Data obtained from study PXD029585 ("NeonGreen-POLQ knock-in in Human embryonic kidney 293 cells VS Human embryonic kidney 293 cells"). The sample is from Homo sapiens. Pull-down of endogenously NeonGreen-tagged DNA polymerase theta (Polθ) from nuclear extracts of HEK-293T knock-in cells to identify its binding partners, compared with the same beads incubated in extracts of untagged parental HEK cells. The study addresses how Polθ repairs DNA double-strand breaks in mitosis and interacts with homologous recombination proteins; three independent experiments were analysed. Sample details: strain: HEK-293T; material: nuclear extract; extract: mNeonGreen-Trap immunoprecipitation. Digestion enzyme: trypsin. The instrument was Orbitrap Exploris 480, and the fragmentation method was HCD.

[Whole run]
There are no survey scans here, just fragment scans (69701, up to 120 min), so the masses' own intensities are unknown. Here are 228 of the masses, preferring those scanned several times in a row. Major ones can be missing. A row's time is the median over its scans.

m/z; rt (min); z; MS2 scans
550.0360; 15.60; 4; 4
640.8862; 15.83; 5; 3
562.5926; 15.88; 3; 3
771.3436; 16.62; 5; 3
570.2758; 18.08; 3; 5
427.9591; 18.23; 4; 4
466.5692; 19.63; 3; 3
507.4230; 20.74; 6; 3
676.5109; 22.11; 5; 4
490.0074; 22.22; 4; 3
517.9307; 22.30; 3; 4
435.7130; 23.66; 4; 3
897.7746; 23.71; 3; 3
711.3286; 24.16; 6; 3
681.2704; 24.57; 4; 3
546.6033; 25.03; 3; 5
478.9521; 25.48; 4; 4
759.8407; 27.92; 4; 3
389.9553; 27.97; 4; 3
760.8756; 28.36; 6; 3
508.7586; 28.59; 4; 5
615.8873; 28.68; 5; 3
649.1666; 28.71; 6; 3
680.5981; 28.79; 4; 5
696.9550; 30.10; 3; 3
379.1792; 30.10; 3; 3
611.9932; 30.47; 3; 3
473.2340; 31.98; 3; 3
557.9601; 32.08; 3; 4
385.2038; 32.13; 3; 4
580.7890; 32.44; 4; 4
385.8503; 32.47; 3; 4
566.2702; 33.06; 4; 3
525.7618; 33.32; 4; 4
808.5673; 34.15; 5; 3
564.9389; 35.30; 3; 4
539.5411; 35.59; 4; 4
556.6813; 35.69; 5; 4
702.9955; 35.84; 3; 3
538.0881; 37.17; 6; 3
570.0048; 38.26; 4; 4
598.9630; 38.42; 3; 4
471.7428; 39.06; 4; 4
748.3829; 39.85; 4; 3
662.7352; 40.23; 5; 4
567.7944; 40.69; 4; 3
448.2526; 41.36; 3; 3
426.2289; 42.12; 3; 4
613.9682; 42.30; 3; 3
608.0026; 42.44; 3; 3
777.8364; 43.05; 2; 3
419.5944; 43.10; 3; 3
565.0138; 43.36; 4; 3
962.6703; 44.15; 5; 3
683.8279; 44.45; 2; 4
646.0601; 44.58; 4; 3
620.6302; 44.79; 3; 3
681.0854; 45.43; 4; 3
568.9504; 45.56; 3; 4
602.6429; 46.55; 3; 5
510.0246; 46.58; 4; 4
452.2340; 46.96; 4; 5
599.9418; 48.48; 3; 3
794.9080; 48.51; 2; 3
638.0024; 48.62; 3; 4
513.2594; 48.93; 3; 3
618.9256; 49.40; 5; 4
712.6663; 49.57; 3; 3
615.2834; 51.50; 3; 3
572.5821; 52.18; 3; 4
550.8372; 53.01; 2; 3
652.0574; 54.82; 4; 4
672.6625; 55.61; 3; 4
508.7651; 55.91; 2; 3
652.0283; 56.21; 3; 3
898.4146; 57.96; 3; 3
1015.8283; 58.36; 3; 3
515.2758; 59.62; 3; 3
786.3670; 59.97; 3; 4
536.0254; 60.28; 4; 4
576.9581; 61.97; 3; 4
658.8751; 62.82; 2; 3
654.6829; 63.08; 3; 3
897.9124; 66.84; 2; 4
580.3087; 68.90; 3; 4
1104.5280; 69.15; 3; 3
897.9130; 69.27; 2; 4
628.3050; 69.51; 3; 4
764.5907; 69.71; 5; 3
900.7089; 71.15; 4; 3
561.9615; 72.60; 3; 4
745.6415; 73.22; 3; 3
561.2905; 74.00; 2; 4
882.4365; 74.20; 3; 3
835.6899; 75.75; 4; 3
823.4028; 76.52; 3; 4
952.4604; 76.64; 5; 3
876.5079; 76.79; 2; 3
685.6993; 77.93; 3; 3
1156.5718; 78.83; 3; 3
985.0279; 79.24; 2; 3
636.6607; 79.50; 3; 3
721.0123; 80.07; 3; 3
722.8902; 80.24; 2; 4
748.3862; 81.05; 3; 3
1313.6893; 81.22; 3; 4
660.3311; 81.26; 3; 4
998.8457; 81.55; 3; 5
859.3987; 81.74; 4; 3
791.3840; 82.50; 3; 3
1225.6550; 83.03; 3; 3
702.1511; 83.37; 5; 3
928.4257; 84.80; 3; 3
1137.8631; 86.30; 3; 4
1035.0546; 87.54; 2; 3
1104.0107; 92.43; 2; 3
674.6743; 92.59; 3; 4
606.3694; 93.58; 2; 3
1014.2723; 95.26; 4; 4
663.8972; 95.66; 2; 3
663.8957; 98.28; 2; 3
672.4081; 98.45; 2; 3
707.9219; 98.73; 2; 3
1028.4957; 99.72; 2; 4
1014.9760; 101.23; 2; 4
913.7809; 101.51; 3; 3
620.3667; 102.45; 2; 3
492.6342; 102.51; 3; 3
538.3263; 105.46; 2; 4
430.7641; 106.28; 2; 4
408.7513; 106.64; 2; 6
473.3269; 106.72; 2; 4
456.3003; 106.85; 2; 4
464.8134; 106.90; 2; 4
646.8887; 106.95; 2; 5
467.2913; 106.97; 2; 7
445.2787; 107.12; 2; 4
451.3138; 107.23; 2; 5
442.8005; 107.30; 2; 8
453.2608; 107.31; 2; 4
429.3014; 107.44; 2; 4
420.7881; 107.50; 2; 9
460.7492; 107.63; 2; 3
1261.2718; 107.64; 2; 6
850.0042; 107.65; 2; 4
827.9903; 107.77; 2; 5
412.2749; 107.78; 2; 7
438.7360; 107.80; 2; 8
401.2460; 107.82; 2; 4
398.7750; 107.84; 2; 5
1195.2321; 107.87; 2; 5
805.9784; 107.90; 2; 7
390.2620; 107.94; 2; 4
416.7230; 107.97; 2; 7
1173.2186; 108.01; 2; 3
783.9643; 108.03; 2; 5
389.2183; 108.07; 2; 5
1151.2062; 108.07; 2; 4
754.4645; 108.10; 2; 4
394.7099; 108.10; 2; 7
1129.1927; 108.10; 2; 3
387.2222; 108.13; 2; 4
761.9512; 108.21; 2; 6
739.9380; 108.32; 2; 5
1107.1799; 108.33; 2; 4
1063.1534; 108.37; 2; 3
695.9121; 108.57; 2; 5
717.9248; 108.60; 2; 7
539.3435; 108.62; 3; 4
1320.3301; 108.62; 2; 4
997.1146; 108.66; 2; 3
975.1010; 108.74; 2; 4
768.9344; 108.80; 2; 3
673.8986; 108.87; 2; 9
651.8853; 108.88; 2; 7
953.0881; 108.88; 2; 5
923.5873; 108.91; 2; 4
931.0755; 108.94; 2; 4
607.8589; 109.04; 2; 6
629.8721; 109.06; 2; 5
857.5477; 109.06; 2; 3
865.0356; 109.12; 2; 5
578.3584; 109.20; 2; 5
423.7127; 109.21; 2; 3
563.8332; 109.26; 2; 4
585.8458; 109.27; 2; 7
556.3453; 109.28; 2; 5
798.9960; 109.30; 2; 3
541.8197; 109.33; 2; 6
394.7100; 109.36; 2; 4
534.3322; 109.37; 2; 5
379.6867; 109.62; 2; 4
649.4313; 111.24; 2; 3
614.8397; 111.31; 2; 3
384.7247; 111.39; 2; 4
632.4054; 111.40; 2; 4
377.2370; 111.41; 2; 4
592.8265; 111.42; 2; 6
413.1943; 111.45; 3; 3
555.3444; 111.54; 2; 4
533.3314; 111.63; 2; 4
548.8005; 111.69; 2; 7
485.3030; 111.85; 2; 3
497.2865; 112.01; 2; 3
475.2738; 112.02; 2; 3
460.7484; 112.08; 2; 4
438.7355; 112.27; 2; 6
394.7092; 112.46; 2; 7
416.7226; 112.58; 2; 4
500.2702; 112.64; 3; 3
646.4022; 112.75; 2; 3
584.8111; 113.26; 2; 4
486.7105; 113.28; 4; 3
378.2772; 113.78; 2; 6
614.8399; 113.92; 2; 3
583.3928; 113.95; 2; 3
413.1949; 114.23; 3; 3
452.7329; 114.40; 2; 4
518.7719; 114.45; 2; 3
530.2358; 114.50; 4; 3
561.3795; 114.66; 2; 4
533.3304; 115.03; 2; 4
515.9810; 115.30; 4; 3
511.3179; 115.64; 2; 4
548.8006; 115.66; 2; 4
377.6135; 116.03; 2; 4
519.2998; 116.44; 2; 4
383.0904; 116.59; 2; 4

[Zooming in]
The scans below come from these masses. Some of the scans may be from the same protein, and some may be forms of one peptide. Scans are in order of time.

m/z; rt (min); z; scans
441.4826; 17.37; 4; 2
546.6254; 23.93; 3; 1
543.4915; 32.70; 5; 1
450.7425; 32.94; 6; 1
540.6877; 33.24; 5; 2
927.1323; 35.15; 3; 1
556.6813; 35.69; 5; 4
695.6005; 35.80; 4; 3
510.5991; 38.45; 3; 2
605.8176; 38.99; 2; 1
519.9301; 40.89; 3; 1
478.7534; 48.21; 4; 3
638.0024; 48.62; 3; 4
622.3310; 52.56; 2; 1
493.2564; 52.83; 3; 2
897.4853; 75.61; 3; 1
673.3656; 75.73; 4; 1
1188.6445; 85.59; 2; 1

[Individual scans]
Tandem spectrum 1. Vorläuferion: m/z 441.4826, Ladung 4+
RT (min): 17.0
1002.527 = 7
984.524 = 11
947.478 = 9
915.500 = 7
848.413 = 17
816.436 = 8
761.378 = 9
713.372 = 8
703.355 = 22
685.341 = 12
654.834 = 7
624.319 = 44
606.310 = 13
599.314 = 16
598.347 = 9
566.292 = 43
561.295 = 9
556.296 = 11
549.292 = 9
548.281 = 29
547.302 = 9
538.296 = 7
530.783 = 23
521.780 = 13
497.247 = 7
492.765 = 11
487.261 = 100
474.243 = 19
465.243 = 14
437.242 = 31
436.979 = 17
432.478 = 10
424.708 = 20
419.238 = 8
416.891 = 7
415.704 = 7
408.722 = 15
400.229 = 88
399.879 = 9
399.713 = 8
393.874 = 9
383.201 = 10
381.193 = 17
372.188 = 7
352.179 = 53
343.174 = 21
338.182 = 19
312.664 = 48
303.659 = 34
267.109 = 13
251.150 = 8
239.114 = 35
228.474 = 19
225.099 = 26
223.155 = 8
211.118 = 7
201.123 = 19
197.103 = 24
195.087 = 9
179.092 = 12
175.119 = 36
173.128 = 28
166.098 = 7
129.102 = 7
Matches: {"HTVVEHLVSHHSPQR": "near certain, 99%"}
Protein: Zinc finger protein 362 (ZNF362, Q5T0B9)
Labelled peaks:
175.119 → y(1)+
400.229 → y(3)+
487.261 → y(4)+
624.319 → y(5)+
312.664 → y(5)++
761.378 → y(6)+
381.193 → y(6)++
848.413 → y(7)+
424.708 → y(7)++
947.478 → y(8)+
474.243 → y(8)++
530.783 → y(9)++
599.314 → y(10)++
399.879 → y(10)+++
713.372 → y(12)++
239.114 → b(2)+
338.182 → b(3)+
566.292 → b(5)+
703.355 → b(6)+
352.179 → b(6)++
816.436 → b(7)+
408.722 → b(7)++
915.500 → b(8)+
1002.527 → b(9)+
383.201 → y(3)-NH3+
606.310 → y(5)-H2O+
303.659 → y(5)-H2O++
372.188 → y(6)-H2O++
415.704 → y(7)-H2O++
465.243 → y(8)-H2O++
521.780 → y(9)-H2O++
654.834 → y(11)-H2O++
419.238 → b(4)-H2O+
548.281 → b(5)-H2O+
685.341 → b(6)-H2O+
343.174 → b(6)-H2O++
399.713 → b(7)-H2O++
984.524 → b(9)-H2O+
492.765 → b(9)-H2O++
561.295 → b(10)-H2O++
211.118 → a(2)+
538.296 → a(5)+
436.979 → p-H2O++++
173.128 → internal TV-CO
197.103 → internal SH-CO
201.123 → internal TV
223.155 → internal HL-CO
225.099 → internal SH
251.150 → internal HL
267.109 → internal EH

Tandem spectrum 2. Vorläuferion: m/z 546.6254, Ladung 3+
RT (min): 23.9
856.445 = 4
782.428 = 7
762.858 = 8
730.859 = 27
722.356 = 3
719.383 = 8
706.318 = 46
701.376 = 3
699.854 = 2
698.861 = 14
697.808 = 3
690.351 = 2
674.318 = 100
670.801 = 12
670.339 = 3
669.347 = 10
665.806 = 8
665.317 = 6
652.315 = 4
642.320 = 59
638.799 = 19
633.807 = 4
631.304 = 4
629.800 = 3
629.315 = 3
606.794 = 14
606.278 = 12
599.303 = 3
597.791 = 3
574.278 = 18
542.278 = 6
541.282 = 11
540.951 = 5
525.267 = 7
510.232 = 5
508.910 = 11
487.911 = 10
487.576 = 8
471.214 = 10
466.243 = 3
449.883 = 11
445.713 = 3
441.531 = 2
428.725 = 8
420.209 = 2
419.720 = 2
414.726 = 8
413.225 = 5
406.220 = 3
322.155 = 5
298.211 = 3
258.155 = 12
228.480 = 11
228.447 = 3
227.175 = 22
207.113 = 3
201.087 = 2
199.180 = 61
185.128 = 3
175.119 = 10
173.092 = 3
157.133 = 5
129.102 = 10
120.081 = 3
Matches: {"SFRQLSHLQQHTR": "very likely, 90%"}
Protein: Zinc finger protein 362 (ZNF362, Q5T0B9) (or a close relative)
Labelled peaks:
175.119 → y(1)+
413.225 → y(3)+
207.113 → y(3)++
541.282 → y(4)+
669.347 → y(5)+
782.428 → y(6)+
719.383 → b(6)+
856.445 → b(7)+
428.725 → b(7)++
258.155 → y(2)-H2O+
652.315 → y(5)-NH3+
701.376 → b(6)-H2O+
419.720 → b(7)-H2O++
420.209 → b(7)-NH3++
540.951 → p-NH3+++
120.081 → immonium F

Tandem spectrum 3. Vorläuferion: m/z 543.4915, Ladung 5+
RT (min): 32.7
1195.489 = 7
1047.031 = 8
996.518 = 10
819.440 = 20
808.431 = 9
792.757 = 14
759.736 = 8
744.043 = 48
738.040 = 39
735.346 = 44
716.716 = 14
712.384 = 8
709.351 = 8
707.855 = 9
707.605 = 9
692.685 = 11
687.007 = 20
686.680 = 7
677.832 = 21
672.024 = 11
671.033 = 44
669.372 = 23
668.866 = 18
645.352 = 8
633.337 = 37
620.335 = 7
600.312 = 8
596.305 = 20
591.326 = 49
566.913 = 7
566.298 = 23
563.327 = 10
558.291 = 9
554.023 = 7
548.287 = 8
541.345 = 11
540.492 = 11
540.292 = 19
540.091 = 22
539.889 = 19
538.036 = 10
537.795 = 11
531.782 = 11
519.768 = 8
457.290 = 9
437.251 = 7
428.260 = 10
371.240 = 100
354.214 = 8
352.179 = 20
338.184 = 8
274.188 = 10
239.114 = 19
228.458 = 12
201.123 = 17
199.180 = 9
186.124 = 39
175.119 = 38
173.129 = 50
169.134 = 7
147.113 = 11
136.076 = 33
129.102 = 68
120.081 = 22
Matches: unidentified

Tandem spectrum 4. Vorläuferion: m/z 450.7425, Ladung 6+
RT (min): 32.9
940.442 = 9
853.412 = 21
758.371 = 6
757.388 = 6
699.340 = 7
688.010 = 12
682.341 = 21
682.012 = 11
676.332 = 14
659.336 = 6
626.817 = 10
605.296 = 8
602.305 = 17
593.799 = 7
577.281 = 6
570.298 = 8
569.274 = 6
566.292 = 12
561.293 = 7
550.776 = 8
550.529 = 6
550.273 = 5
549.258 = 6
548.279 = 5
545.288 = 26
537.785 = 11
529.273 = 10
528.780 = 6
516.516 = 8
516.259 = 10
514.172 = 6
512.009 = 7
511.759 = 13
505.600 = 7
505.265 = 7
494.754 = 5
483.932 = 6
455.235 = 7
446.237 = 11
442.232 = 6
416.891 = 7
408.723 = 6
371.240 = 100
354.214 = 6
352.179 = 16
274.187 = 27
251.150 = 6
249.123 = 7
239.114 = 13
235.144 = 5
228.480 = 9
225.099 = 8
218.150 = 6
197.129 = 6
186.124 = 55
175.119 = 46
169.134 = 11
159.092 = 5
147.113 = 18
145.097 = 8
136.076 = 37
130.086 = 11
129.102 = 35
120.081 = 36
Compared with scan 1, this peptide measures about 936.51 Da heavier. The peaks in common include scan 1's b(2)+, b(5)+, b(6)++, b(7)++ and y(1)+.
Matches: {"HTVVEHLVSHHSPQRTESPGIPVR": "very likely, 90%"}
Protein: Zinc finger protein 362 (ZNF362, Q5T0B9)
Labelled peaks:
175.119 → y(1)+
274.187 → y(2)+
371.240 → y(3)+
186.124 → y(3)++
239.114 → b(2)+
566.292 → b(5)+
352.179 → b(6)++
408.723 → b(7)++
570.298 → b(10)++
682.341 → b(12)++
455.235 → b(12)+++
688.010 → b(18)+++
354.214 → y(3)-NH3+
548.279 → b(5)-H2O+
561.293 → b(10)-H2O++
169.134 → internal PV-CO
197.129 → internal PV
225.099 → internal SH
251.150 → internal HL
699.340 → internal PQRTES

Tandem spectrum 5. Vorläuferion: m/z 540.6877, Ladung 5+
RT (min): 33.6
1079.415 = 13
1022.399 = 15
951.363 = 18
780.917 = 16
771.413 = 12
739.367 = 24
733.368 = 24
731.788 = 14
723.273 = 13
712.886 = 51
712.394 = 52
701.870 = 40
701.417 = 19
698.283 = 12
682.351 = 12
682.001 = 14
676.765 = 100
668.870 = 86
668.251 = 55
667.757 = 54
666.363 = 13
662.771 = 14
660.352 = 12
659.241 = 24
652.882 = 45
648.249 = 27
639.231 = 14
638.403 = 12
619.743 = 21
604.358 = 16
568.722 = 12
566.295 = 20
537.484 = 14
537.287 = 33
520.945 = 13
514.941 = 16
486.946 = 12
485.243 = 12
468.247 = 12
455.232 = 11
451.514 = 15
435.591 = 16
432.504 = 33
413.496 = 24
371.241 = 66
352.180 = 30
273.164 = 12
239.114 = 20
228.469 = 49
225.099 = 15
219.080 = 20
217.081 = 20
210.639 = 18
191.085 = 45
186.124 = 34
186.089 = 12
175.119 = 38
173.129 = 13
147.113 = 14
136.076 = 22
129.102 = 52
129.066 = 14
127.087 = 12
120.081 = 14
The same neutral mass as scan 4, at another charge. Shared peaks include scan 4's b(2)+, b(5)+, b(6)++, b(12)++, b(12)+++, y(1)+, y(3)+ and y(3)++.
Matches: {"HTVVEHLVSHHSPQRTESPGIPVR": "very likely, 90%"}
Protein: Zinc finger protein 362 (ZNF362, Q5T0B9)
Labelled peaks:
175.119 → y(1)+
371.241 → y(3)+
186.124 → y(3)++
638.403 → y(6)+
668.870 → y(12)++
712.394 → y(13)++
780.917 → y(14)++
520.945 → y(14)+++
666.363 → y(18)+++
239.114 → b(2)+
566.295 → b(5)+
352.180 → b(6)++
682.351 → b(12)++
455.232 → b(12)+++
739.367 → b(20)+++
660.352 → y(12)-NH3++
537.287 → p-NH3^5
537.484 → p-NH3^5 isotope

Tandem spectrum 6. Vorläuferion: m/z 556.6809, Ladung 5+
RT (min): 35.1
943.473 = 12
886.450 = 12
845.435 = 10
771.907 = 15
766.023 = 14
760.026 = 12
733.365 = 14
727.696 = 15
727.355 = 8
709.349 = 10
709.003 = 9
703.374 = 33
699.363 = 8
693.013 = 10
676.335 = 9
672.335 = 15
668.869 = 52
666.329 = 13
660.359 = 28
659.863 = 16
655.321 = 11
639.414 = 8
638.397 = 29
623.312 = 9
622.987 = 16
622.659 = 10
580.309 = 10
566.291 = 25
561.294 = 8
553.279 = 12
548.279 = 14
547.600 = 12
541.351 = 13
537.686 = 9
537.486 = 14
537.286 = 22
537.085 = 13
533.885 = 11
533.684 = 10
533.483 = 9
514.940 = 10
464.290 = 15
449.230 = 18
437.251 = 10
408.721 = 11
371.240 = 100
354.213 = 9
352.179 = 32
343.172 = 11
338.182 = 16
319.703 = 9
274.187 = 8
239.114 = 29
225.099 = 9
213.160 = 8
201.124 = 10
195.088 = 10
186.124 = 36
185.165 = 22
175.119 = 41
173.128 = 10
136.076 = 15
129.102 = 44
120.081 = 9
Compared with scan 4, this peptide measures about 79.96 Da heavier. Recurring here: scan 4's b(2)+, b(5)+, b(6)++, b(7)++, y(1)+, y(2)+, y(3)+ and y(3)++.
Matches: {"HTVVEHLVSHHS[+79.9663]PQRTESPGIPVR": "likely, 75%", "HTVVEHLVSHHSPQRTES[+79.9663]PGIPVR": "long shot, 20%"}
Too few site-determining ions to place the modification firmly.
Protein: Zinc finger protein 362 (ZNF362, Q5T0B9)
Labelled peaks (first sequence):
175.119 → y(1)+
274.187 → y(2)+
371.240 → y(3)+
186.124 → y(3)++
541.351 → y(5)+
638.397 → y(6)+
319.703 → y(6)++
668.869 → y(12)++
547.600 → y(14)+++
655.321 → y(17)+++
693.013 → y(18)+++
239.114 → b(2)+
338.182 → b(3)+
437.251 → b(4)+
566.291 → b(5)+
352.179 → b(6)++
408.721 → b(7)++
766.023 → b(20)+++
354.213 → y(3)-NH3+
659.863 → y(12)-H2O++
660.359 → y(12)-NH3++
703.374 → y(13)-H3PO4++
771.907 → y(14)-H3PO4++
548.279 → b(5)-H2O+
343.172 → b(6)-H2O++
561.294 → b(10)-H2O++
537.085 → p-H3PO4^5
553.279 → p-NH3^5
173.128 → internal TV-CO
185.165 → internal LV-CO
201.124 → internal TV
213.160 → internal LV
225.099 → internal SH
537.286 → p-H3PO4^5 isotope
537.486 → p-H3PO4^5 2nd isotope
537.686 → p-H3PO4^5 3rd isotope

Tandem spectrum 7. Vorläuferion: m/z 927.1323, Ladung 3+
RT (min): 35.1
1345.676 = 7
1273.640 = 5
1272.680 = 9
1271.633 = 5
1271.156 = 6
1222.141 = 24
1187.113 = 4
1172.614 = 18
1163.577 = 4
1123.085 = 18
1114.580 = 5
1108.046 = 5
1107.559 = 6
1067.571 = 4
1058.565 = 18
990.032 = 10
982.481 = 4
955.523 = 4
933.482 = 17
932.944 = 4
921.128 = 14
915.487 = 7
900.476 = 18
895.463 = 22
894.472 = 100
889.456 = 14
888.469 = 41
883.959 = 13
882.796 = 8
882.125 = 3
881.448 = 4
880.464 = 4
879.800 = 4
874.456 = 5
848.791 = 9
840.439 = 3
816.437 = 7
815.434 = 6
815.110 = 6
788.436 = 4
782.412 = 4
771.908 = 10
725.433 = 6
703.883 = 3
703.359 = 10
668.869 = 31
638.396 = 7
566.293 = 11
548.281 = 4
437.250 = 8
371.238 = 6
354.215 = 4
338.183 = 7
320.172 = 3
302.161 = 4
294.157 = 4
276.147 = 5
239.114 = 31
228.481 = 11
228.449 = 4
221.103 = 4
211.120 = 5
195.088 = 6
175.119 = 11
Compared with scan 4, the neutral mass is about 79.96 Da heavier. Shared peaks include that scan's b(2)+, b(5)+, y(1)+ and y(3)+.
Matches: {"HTVVEHLVSHHS[+79.9663]PQRTESPGIPVR": "very likely, 90%"}
Protein: Zinc finger protein 362 (ZNF362, Q5T0B9)
Labelled peaks:
175.119 → y(1)+
371.238 → y(3)+
638.396 → y(6)+
725.433 → y(7)+
955.523 → y(9)+
668.869 → y(12)++
932.944 → y(16)++
982.481 → y(17)++
1107.559 → y(19)++
1271.156 → y(22)++
881.448 → y(23)+++
239.114 → b(2)+
338.183 → b(3)+
437.250 → b(4)+
566.293 → b(5)+
703.359 → b(6)+
816.437 → b(7)+
354.215 → y(3)-NH3+
771.908 → y(14)-H3PO4++
840.439 → y(15)-H3PO4++
883.959 → y(16)-H3PO4++
933.482 → y(17)-H3PO4++
990.032 → y(18)-H3PO4++
1058.565 → y(19)-H3PO4++
1123.085 → y(20)-H3PO4++
1172.614 → y(21)-H3PO4++
1222.141 → y(22)-H3PO4++
1272.680 → y(23)-H3PO4++
221.103 → b(2)-H2O+
320.172 → b(3)-H2O+
548.281 → b(5)-H2O+
1345.676 → b(12)-H3PO4+
211.120 → a(2)+
894.472 → p-H3PO4+++
921.128 → p-H2O+++

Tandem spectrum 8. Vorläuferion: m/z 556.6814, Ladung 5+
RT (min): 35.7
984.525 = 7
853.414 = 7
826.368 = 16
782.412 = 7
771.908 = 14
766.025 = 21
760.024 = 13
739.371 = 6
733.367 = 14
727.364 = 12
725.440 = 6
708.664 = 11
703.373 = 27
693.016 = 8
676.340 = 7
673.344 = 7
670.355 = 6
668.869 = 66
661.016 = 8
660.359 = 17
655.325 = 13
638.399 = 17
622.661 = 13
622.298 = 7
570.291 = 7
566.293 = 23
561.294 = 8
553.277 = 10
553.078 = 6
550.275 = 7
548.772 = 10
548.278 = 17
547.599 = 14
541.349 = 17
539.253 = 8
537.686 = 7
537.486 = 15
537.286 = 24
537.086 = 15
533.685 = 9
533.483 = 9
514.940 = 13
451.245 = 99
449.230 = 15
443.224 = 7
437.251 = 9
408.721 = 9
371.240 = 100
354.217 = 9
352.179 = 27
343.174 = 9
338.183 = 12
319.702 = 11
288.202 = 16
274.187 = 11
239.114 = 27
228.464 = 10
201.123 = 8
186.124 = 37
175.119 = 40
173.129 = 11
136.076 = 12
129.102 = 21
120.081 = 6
Same neutral mass as scan 7, in a different charge state. The peaks in common include scan 7's b(2)+, b(3)+, b(4)+, b(5)+, y(1)+, y(3)+, y(6)+ and y(12)++.
Matches: {"HTVVEHLVSHHS[+79.9663]PQRTESPGIPVR": "very likely, 90%", "HTVVEHLVS[+79.9663]HHSPQRTESPGIPVR": "long shot, 5%"}
Too few site-determining ions to place the modification firmly.
Protein: Zinc finger protein 362 (ZNF362, Q5T0B9)
Labelled peaks (first sequence):
175.119 → y(1)+
274.187 → y(2)+
371.240 → y(3)+
186.124 → y(3)++
541.349 → y(5)+
638.399 → y(6)+
319.702 → y(6)++
668.869 → y(12)++
547.599 → y(14)+++
622.298 → y(16)+++
655.325 → y(17)+++
693.016 → y(18)+++
239.114 → b(2)+
338.183 → b(3)+
437.251 → b(4)+
566.293 → b(5)+
352.179 → b(6)++
408.721 → b(7)++
766.025 → b(20)+++
354.217 → y(3)-NH3+
660.359 → y(12)-NH3++
771.908 → y(14)-H3PO4++
548.278 → b(5)-H2O+
343.174 → b(6)-H2O++
984.525 → b(9)-H2O+
561.294 → b(10)-H2O++
673.344 → b(12)-H3PO4++
826.368 → b(14)-NH3++
537.086 → p-H3PO4^5
553.078 → p-H2O^5
553.277 → p-NH3^5
173.129 → internal TV-CO
201.123 → internal TV
537.286 → p-H3PO4^5 isotope
537.486 → p-H3PO4^5 2nd isotope
537.686 → p-H3PO4^5 3rd isotope

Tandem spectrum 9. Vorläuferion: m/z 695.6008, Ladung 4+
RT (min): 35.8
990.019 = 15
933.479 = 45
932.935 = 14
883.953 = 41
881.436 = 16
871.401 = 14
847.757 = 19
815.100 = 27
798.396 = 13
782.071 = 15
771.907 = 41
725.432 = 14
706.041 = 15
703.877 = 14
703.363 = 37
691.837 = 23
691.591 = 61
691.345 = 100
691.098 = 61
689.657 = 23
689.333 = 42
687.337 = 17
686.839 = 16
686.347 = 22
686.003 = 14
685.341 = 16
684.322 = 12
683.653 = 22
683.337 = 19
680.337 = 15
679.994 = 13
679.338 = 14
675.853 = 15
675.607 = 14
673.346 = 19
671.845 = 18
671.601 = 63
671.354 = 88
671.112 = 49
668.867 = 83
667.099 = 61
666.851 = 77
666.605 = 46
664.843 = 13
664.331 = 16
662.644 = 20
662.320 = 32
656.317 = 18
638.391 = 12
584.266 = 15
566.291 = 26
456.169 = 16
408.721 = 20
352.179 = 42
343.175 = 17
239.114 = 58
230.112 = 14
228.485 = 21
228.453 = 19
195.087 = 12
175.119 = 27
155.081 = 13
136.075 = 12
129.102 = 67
The same neutral mass as scan 7, in a different charge state. Recurring here: scan 7's b(2)+, b(5)+, y(1)+, y(6)+, y(7)+, y(12)++, y(16)++ and y(23)+++.
Matches: {"HTVVEHLVSHHS[+79.9663]PQRTESPGIPVR": "very likely, 85%", "something unlisted": "long shot, 15%"}
Protein: Zinc finger protein 362 (ZNF362, Q5T0B9)
Labelled peaks:
175.119 → y(1)+
638.391 → y(6)+
725.432 → y(7)+
668.867 → y(12)++
932.935 → y(16)++
847.757 → y(22)+++
881.436 → y(23)+++
239.114 → b(2)+
566.291 → b(5)+
352.179 → b(6)++
408.721 → b(7)++
771.907 → y(14)-H3PO4++
883.953 → y(16)-H3PO4++
933.479 → y(17)-H3PO4++
990.019 → y(18)-H3PO4++
685.341 → b(6)-H2O+
343.175 → b(6)-H2O++
673.346 → b(12)-H3PO4++
671.112 → p-H3PO4++++
691.098 → p-H2O++++
691.345 → p-NH3++++
155.081 → internal PG
691.591 → p-NH3++++ isotope
691.837 → p-NH3++++ 2nd isotope

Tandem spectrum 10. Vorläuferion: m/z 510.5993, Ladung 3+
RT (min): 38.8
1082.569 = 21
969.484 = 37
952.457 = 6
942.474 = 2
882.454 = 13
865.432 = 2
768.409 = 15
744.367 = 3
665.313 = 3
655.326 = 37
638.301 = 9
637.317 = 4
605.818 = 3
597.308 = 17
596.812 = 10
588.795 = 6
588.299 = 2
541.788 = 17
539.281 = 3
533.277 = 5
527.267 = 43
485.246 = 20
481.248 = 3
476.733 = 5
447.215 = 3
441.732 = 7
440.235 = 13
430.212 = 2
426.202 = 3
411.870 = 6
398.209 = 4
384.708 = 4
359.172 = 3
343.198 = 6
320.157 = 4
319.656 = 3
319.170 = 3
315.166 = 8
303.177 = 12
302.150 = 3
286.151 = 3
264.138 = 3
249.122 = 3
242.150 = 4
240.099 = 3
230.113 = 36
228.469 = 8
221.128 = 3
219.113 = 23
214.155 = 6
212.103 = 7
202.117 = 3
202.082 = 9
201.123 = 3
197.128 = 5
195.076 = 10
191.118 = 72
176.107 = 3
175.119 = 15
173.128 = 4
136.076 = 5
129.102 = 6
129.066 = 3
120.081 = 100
Matches: {"AFTQLSNLQSHQR": "near certain, 99%"}
Protein: Zinc finger protein 362 (ZNF362, Q5T0B9)
Labelled peaks:
175.119 → y(1)+
303.177 → y(2)+
440.235 → y(3)+
527.267 → y(4)+
264.138 → y(4)++
655.326 → y(5)+
768.409 → y(6)+
384.708 → y(6)++
882.454 → y(7)+
441.732 → y(7)++
969.484 → y(8)+
485.246 → y(8)++
1082.569 → y(9)+
541.788 → y(9)++
605.818 → y(10)++
219.113 → b(2)+
320.157 → b(3)+
286.151 → y(2)-NH3+
637.317 → y(5)-H2O+
638.301 → y(5)-NH3+
319.656 → y(5)-NH3++
865.432 → y(7)-NH3+
952.457 → y(8)-NH3+
476.733 → y(8)-NH3++
533.277 → y(9)-NH3++
596.812 → y(10)-H2O++
597.308 → y(10)-NH3++
302.150 → b(3)-H2O+
430.212 → b(4)-H2O+
744.367 → b(7)-H2O+
191.118 → a(2)+
173.128 → internal LS-CO
201.123 → internal LS
202.082 → internal SN
202.117 → internal TQ-CO
212.103 → internal TQ-H2O
214.155 → internal QL-CO
221.128 → internal FT-CO
230.113 → internal TQ
242.150 → internal QL
249.122 → internal FT
315.166 → internal LSN
343.198 → internal TQL
120.081 → immonium F

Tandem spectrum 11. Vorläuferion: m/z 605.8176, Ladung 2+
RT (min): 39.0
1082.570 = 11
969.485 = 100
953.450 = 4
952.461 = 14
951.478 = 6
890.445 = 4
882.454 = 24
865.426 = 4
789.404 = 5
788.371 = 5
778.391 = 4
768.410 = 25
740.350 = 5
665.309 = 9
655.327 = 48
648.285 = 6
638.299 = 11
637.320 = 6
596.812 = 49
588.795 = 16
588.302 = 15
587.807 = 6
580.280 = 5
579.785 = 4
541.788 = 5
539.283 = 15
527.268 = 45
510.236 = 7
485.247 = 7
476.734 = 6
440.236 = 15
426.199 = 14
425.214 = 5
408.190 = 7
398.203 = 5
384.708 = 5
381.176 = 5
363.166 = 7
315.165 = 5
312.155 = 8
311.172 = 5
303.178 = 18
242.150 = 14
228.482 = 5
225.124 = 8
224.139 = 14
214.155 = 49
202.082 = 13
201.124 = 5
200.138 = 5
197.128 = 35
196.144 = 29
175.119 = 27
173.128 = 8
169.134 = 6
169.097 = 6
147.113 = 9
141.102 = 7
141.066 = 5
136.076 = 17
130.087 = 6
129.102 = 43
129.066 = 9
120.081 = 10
Compared with scan 10, this peptide measures about 319.16 Da lighter. Shared peaks include that scan's y(5)+, y(6)+, y(6)++, y(7)+, y(8)+, y(8)++, y(9)+ and y(9)++.
Matches: {"QLSNLQSHQR": "near certain, 99%"}
Protein: Zinc finger protein 362 (ZNF362, Q5T0B9)
Labelled peaks:
175.119 → y(1)+
303.178 → y(2)+
440.236 → y(3)+
527.268 → y(4)+
655.327 → y(5)+
768.410 → y(6)+
384.708 → y(6)++
882.454 → y(7)+
969.485 → y(8)+
485.247 → y(8)++
1082.570 → y(9)+
541.788 → y(9)++
242.150 → b(2)+
637.320 → y(5)-H2O+
638.299 → y(5)-NH3+
865.426 → y(7)-NH3+
951.478 → y(8)-H2O+
952.461 → y(8)-NH3+
476.734 → y(8)-NH3++
224.139 → b(2)-H2O+
225.124 → b(2)-NH3+
311.172 → b(3)-H2O+
312.155 → b(3)-NH3+
425.214 → b(4)-H2O+
426.199 → b(4)-NH3+
539.283 → b(5)-NH3+
890.445 → b(8)-H2O+
214.155 → a(2)+
596.812 → p-H2O++
173.128 → internal LS-CO
201.124 → internal LS
202.082 → internal SN
315.165 → internal LSN

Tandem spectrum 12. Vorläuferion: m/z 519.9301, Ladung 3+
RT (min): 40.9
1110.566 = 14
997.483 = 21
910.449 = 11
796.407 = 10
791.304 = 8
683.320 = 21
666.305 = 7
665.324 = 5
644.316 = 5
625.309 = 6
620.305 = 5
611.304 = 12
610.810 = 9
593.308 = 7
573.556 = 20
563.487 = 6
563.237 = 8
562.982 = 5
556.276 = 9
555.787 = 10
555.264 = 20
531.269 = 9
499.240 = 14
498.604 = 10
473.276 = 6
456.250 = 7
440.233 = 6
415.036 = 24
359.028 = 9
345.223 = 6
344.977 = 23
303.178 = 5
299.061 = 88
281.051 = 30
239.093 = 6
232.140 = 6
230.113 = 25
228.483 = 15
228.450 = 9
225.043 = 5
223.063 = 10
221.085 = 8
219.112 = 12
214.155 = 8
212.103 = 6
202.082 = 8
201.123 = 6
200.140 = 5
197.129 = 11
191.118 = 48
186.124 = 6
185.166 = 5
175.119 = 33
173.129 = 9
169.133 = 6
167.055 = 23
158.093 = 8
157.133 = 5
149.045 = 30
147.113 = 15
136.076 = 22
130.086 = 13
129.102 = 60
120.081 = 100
Compared with scan 10, the neutral mass is about 27.99 Da heavier. Shared peaks include scan 10's b(2)+, y(1)+, y(2)+ and y(3)+. Shifted by that mass: scan 10's y(4)+ to 555.264, y(5)+ to 683.320, y(6)+ to 796.407, y(7)+ to 910.449, y(8)+ to 997.483.
Matches: {"AFTQLSNLQS[+27.9949]HQR": "very likely, 90%"}
Protein: Zinc finger protein 362 (ZNF362, Q5T0B9)
Labelled peaks:
175.119 → y(1)+
303.178 → y(2)+
440.233 → y(3)+
555.264 → y(4)+
683.320 → y(5)+
796.407 → y(6)+
910.449 → y(7)+
997.483 → y(8)+
499.240 → y(8)++
1110.566 → y(9)+
555.787 → y(9)++
219.112 → b(2)+
158.093 → y(1)-NH3+
610.810 → y(10)-H2O++
611.304 → y(10)-NH3++
191.118 → a(2)+
120.081 → immonium F

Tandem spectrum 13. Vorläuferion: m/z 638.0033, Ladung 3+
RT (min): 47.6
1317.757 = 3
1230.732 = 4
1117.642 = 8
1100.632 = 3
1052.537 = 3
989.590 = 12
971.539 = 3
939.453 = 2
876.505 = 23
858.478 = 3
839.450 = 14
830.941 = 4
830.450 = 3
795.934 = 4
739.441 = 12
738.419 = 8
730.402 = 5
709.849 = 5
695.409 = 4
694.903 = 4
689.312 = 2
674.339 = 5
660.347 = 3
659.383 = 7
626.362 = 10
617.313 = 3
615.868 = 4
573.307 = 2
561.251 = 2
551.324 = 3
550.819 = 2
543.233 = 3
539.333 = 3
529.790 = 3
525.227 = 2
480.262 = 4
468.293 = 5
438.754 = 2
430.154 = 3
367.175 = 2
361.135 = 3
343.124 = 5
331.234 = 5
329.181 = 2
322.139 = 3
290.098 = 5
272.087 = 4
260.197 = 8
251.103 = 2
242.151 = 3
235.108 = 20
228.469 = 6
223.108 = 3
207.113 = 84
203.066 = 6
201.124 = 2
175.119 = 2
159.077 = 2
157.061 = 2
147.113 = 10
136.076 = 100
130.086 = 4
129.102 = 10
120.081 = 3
Matches: {"AYSDSASLQIHLSAHAIK": "near certain, 99%"}
Protein: Zinc finger protein 362 (ZNF362, Q5T0B9)
Labelled peaks:
147.113 → y(1)+
260.197 → y(2)+
331.234 → y(3)+
468.293 → y(4)+
539.333 → y(5)+
626.362 → y(6)+
739.441 → y(7)+
876.505 → y(8)+
438.754 → y(8)++
989.590 → y(9)+
1117.642 → y(10)+
1230.732 → y(11)+
615.868 → y(11)++
1317.757 → y(12)+
659.383 → y(12)++
694.903 → y(13)++
738.419 → y(14)++
795.934 → y(15)++
839.450 → y(16)++
235.108 → b(2)+
322.139 → b(3)+
129.102 → y(1)-H2O+
130.086 → y(1)-NH3+
550.819 → y(10)-NH3++
830.450 → y(16)-H2O++
830.941 → y(16)-NH3++
207.113 → a(2)+
159.077 → internal SA
201.124 → internal SL
203.066 → internal SD
223.108 → internal YS-CO
242.151 → internal LQ
251.103 → internal YS
272.087 → internal SDS-H2O
290.098 → internal SDS
329.181 → internal SLQ
361.135 → internal SDSA
367.175 → internal SAHA
136.076 → immonium Y
551.324 → y(10)-NH3++ isotope
695.409 → y(13)++ isotope

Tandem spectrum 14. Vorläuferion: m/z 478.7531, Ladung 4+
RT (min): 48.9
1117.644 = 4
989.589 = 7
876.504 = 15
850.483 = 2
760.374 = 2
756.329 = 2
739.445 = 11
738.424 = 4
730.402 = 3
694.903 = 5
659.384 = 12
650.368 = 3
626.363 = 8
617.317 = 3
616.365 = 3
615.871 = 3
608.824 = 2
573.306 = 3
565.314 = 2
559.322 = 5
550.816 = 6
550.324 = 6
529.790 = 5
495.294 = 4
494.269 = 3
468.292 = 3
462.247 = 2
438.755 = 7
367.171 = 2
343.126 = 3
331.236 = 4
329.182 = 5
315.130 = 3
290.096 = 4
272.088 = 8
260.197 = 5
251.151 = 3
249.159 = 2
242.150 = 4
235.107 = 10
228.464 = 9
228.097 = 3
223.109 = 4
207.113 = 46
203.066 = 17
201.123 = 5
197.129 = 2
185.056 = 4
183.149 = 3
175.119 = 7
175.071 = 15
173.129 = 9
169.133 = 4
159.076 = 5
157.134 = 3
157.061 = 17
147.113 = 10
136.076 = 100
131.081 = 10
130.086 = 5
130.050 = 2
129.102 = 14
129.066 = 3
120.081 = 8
Same neutral mass as scan 13, at another charge. Recurring here: scan 13's y(8)+, y(8)++, y(9)+, y(10)+, y(11)++, y(12)++, y(13)++ and y(14)++.
Matches: {"AYSDSASLQIHLSAHAIK": "near certain, 99%"}
Protein: Zinc finger protein 362 (ZNF362, Q5T0B9)
Labelled peaks:
147.113 → y(1)+
260.197 → y(2)+
331.236 → y(3)+
468.292 → y(4)+
626.363 → y(6)+
739.445 → y(7)+
876.504 → y(8)+
438.755 → y(8)++
989.589 → y(9)+
495.294 → y(9)++
1117.644 → y(10)+
559.322 → y(10)++
615.871 → y(11)++
659.384 → y(12)++
694.903 → y(13)++
738.424 → y(14)++
235.107 → b(2)+
129.102 → y(1)-H2O+
130.086 → y(1)-NH3+
550.324 → y(10)-H2O++
550.816 → y(10)-NH3++
207.113 → a(2)+
131.081 → internal SA-CO
159.076 → internal SA
173.129 → internal SL-CO
175.071 → internal SD-CO
185.056 → internal SD-H2O
201.123 → internal SL
203.066 → internal SD
242.150 → internal LQ
251.151 → internal IH
272.088 → internal SDS-H2O
290.096 → internal SDS
329.182 → internal SLQ
367.171 → internal SAHA
136.076 → immonium Y

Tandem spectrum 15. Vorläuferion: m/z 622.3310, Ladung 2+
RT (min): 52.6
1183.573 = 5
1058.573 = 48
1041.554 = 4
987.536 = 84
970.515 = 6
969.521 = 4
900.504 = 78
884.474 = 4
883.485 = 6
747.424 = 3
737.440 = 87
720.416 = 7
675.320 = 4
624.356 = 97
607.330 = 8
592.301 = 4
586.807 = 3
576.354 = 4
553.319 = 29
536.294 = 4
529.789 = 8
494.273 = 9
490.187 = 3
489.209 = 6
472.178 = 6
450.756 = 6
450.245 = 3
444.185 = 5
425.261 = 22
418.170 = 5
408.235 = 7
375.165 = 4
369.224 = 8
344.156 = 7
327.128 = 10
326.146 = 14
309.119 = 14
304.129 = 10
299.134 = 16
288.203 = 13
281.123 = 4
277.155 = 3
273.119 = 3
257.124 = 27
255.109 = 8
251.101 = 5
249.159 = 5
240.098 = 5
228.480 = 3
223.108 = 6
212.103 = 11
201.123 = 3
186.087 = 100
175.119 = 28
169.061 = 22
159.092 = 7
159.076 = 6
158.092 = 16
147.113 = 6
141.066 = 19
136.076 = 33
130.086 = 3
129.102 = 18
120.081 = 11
Matches: {"ANASYLAQHLR": "near certain, 99%"}
Protein: Zinc finger protein 362 (ZNF362, Q5T0B9)
Labelled peaks:
175.119 → y(1)+
288.203 → y(2)+
425.261 → y(3)+
553.319 → y(4)+
624.356 → y(5)+
737.440 → y(6)+
369.224 → y(6)++
900.504 → y(7)+
450.756 → y(7)++
987.536 → y(8)+
494.273 → y(8)++
1058.573 → y(9)+
529.789 → y(9)++
586.807 → y(10)++
186.087 → b(2)+
257.124 → b(3)+
344.156 → b(4)+
408.235 → y(3)-NH3+
536.294 → y(4)-NH3+
607.330 → y(5)-NH3+
720.416 → y(6)-NH3+
883.485 → y(7)-NH3+
969.521 → y(8)-H2O+
970.515 → y(8)-NH3+
1041.554 → y(9)-NH3+
169.061 → b(2)-NH3+
240.098 → b(3)-NH3+
326.146 → b(4)-H2O+
327.128 → b(4)-NH3+
489.209 → b(5)-H2O+
490.187 → b(5)-NH3+
158.092 → a(2)+
141.066 → internal AS-H2O
159.076 → internal AS
223.108 → internal SY-CO
249.159 → internal YL-CO
251.101 → internal SY
255.109 → internal NAS-H2O
273.119 → internal NAS
277.155 → internal YL
450.245 → internal LAQH
136.076 → immonium Y

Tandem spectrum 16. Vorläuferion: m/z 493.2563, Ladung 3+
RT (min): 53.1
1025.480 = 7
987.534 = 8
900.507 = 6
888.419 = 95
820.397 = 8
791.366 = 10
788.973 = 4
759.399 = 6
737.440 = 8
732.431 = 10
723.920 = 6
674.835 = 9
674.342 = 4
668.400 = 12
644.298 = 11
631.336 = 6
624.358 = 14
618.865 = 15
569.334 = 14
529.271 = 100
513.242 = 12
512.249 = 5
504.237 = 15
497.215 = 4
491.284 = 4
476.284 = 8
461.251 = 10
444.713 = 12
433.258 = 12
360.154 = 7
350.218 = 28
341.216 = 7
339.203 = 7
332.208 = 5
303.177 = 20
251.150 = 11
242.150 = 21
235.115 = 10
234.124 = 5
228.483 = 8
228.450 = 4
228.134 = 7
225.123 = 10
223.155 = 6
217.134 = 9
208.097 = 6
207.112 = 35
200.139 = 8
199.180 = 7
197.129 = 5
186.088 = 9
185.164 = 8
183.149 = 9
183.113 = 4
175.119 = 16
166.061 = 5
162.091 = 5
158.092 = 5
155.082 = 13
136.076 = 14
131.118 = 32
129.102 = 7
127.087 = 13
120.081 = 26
Relative to scan 15, this peptide measures about 234.10 Da heavier. The peaks in common include scan 15's y(1)+, y(5)+, y(6)+, y(7)+ and y(8)+.
Matches: {"SFANASYLAQHLR": "very likely, 90%"}
Protein: Zinc finger protein 362 (ZNF362, Q5T0B9)
Labelled peaks:
175.119 → y(1)+
624.358 → y(5)+
737.440 → y(6)+
900.507 → y(7)+
987.534 → y(8)+
158.092 → y(1)-NH3+
207.112 → a(2)+
120.081 → immonium F
136.076 → immonium Y

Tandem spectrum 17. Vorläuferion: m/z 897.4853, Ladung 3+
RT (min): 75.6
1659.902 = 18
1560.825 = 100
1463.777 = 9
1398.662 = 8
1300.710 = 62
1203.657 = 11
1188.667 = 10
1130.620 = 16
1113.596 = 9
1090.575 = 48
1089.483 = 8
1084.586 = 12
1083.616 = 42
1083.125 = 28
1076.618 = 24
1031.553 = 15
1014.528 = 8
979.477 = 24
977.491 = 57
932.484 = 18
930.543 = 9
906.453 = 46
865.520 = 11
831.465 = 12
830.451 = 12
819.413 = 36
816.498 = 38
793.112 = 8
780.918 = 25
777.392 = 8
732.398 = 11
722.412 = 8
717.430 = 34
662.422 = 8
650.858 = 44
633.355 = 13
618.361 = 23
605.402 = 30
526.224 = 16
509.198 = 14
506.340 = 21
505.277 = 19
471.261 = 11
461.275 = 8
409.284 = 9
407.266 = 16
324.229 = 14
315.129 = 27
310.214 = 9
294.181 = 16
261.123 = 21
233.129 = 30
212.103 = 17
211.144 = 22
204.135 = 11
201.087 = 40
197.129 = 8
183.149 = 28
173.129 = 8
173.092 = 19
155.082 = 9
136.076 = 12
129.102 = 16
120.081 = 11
Matches: {"AENPGGPPVLVVPYPILASGETAKEGK": "near certain, 99%"}
Protein: Zinc finger protein 362 (ZNF362, Q5T0B9)
Labelled peaks:
204.135 → y(2)+
461.275 → y(4)+
633.355 → y(6)+
906.453 → y(9)+
977.491 → y(10)+
1090.575 → y(11)+
1203.657 → y(12)+
1300.710 → y(13)+
650.858 → y(13)++
1463.777 → y(14)+
732.398 → y(14)++
1560.825 → y(15)+
780.918 → y(15)++
1659.902 → y(16)+
830.451 → y(16)++
1083.125 → y(21)++
1188.667 → y(24)++
201.087 → b(2)+
315.129 → b(3)+
526.224 → b(6)+
932.484 → b(10)+
1031.553 → b(11)+
1130.620 → b(12)+
129.102 → y(1)-H2O+
509.198 → b(6)-NH3+
1014.528 → b(11)-NH3+
1113.596 → b(12)-NH3+
173.092 → a(2)+
155.082 → internal PG
183.149 → internal PI-CO
197.129 → internal PV
211.144 → internal PI
212.103 → internal NP
233.129 → internal PY-CO
261.123 → internal PY
294.181 → internal PPV
310.214 → internal PVL
324.229 → internal PIL
407.266 → internal PPVL
409.284 → internal PVLV
471.261 → internal PYPI
505.277 → internal PGGPPV
605.402 → internal PPVLVV
136.076 → immonium Y

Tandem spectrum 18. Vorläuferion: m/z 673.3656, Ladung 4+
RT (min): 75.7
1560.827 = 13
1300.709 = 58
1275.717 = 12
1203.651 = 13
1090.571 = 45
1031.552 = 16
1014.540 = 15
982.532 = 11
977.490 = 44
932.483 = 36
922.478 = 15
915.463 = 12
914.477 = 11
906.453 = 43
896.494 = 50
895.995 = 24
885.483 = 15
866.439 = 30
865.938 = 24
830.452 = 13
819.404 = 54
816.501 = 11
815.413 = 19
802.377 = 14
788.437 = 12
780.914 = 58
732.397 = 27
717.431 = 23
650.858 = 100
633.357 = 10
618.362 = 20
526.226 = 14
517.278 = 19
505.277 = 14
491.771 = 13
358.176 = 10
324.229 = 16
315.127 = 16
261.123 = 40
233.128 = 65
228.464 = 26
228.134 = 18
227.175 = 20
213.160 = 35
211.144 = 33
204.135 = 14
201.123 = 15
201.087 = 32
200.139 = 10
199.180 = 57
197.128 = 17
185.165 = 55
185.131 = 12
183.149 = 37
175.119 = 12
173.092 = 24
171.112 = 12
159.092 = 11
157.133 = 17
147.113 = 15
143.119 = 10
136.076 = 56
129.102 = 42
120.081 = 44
The same neutral mass as scan 17, in a different charge state and at about the same time. Shared peaks include that scan's y(11)+, y(12)+, y(13)+, y(13)++, y(14)++, y(15)+, y(15)++ and y(16)++.
Matches: {"AENPGGPPVLVVPYPILASGETAKEGK": "near certain, 99%"}
Protein: Zinc finger protein 362 (ZNF362, Q5T0B9)
Labelled peaks:
147.113 → y(1)+
204.135 → y(2)+
633.357 → y(6)+
906.453 → y(9)+
977.490 → y(10)+
1090.571 → y(11)+
1203.651 → y(12)+
1300.709 → y(13)+
650.858 → y(13)++
732.397 → y(14)++
1560.827 → y(15)+
780.914 → y(15)++
830.452 → y(16)++
201.087 → b(2)+
315.127 → b(3)+
526.226 → b(6)+
819.404 → b(9)+
932.483 → b(10)+
1031.552 → b(11)+
129.102 → y(1)-H2O+
802.377 → b(9)-NH3+
914.477 → b(10)-H2O+
915.463 → b(10)-NH3+
173.092 → a(2)+
183.149 → internal PI-CO
185.165 → internal VL-CO
197.128 → internal PV
199.180 → internal IL-CO
200.139 → internal AK
211.144 → internal PI
213.160 → internal VL
227.175 → internal IL
233.128 → internal PY-CO
261.123 → internal PY
324.229 → internal PIL
358.176 → internal PYP
505.277 → internal PGGPPV
136.076 → immonium Y

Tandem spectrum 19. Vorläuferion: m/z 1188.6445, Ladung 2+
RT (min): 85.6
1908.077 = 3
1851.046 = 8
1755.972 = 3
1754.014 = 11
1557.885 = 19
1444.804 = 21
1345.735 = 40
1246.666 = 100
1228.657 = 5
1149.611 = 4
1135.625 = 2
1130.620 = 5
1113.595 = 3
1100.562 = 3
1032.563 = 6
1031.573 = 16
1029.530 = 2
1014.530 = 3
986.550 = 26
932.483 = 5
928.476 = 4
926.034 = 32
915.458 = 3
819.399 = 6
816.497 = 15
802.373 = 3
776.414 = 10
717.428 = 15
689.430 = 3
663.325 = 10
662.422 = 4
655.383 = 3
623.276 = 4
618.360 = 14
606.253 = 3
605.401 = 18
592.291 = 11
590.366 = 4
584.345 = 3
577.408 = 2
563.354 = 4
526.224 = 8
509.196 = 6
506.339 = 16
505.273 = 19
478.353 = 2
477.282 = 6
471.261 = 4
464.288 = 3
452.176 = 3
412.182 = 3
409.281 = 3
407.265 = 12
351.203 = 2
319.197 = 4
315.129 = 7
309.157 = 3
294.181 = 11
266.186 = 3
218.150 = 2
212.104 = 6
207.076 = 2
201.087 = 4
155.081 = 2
Relative to scan 18, the neutral mass is about 314.16 Da lighter. Shared peaks include scan 18's b(2)+, b(3)+, b(6)+, b(9)+ and b(10)+. Shifted by that mass: scan 18's y(6)+ to 319.197 (y(3)+ here), y(9)+ to 592.291 (y(6)+ here), y(10)+ to 663.325 (y(7)+ here), y(11)+ to 776.414 (y(8)+ here), y(13)+ to 986.550 (y(10)+ here).
Matches: {"AENPGGPPVLVVPYPILASGETAK": "near certain, 99%"}
Protein: Zinc finger protein 362 (ZNF362, Q5T0B9)
Labelled peaks:
218.150 → y(2)+
319.197 → y(3)+
592.291 → y(6)+
663.325 → y(7)+
776.414 → y(8)+
986.550 → y(10)+
1149.611 → y(11)+
1246.666 → y(12)+
1345.735 → y(13)+
1444.804 → y(14)+
1557.885 → y(15)+
1754.014 → y(17)+
1851.046 → y(18)+
926.034 → y(18)++
1908.077 → y(19)+
1031.573 → y(21)++
201.087 → b(2)+
315.129 → b(3)+
412.182 → b(4)+
526.224 → b(6)+
623.276 → b(7)+
819.399 → b(9)+
932.483 → b(10)+
1130.620 → b(12)+
1228.657 → y(12)-H2O+
452.176 → b(5)-NH3+
509.196 → b(6)-NH3+
606.253 → b(7)-NH3+
802.373 → b(9)-NH3+
915.458 → b(10)-NH3+
1014.530 → b(11)-NH3+
1113.595 → b(12)-NH3+
155.081 → internal PG
212.104 → internal NP
294.181 → internal PPV
309.157 → internal PGGP
351.203 → internal GPPV
407.265 → internal PPVL
409.281 → internal PVLV
471.261 → internal PYPI
505.273 → internal PGGPPV
584.345 → internal PYPIL
605.401 → internal PPVLVV
655.383 → internal PYPILA

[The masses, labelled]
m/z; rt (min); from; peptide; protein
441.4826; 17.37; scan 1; HTVVEHLVSHHSPQR; ZNF362
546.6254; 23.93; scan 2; SFRQLSHLQQHTR; ZNF362 (or a close relative)
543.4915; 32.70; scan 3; unassigned; -
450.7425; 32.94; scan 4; HTVVEHLVSHHSPQRTESPGIPVR; ZNF362
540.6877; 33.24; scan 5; HTVVEHLVSHHSPQRTESPGIPVR; ZNF362
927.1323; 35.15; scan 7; HTVVEHLVSHHS[+79.9663]PQRTESPGIPVR; ZNF362
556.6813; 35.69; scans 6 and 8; HTVVEHLVSHHS[+79.9663]PQRTESPGIPVR (site uncertain); ZNF362
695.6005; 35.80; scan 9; HTVVEHLVSHHS[+79.9663]PQRTESPGIPVR; ZNF362
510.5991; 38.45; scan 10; AFTQLSNLQSHQR; ZNF362
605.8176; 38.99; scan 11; QLSNLQSHQR; ZNF362
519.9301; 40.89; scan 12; AFTQLSNLQS[+27.9949]HQR; ZNF362
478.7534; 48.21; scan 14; AYSDSASLQIHLSAHAIK; ZNF362
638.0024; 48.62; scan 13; AYSDSASLQIHLSAHAIK; ZNF362
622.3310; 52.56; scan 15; ANASYLAQHLR; ZNF362
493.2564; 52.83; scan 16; SFANASYLAQHLR; ZNF362
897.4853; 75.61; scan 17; AENPGGPPVLVVPYPILASGETAKEGK; ZNF362
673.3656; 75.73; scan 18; AENPGGPPVLVVPYPILASGETAKEGK; ZNF362
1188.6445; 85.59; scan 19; AENPGGPPVLVVPYPILASGETAK; ZNF362

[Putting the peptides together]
- Scans 1, 2, 4, 5, 6, 7, 8, 9, 10, 11, 12, 13, 14, 15, 16, 17, 18 and 19: 10 peptides of Zinc finger protein 362 (ZNF362, Q5T0B9). These scans cover residues 199-225, 263-275, 291-303, 321-333, 349-366 and 393-416 of its 420 residues. 1 of the peptides could also come from a close relative.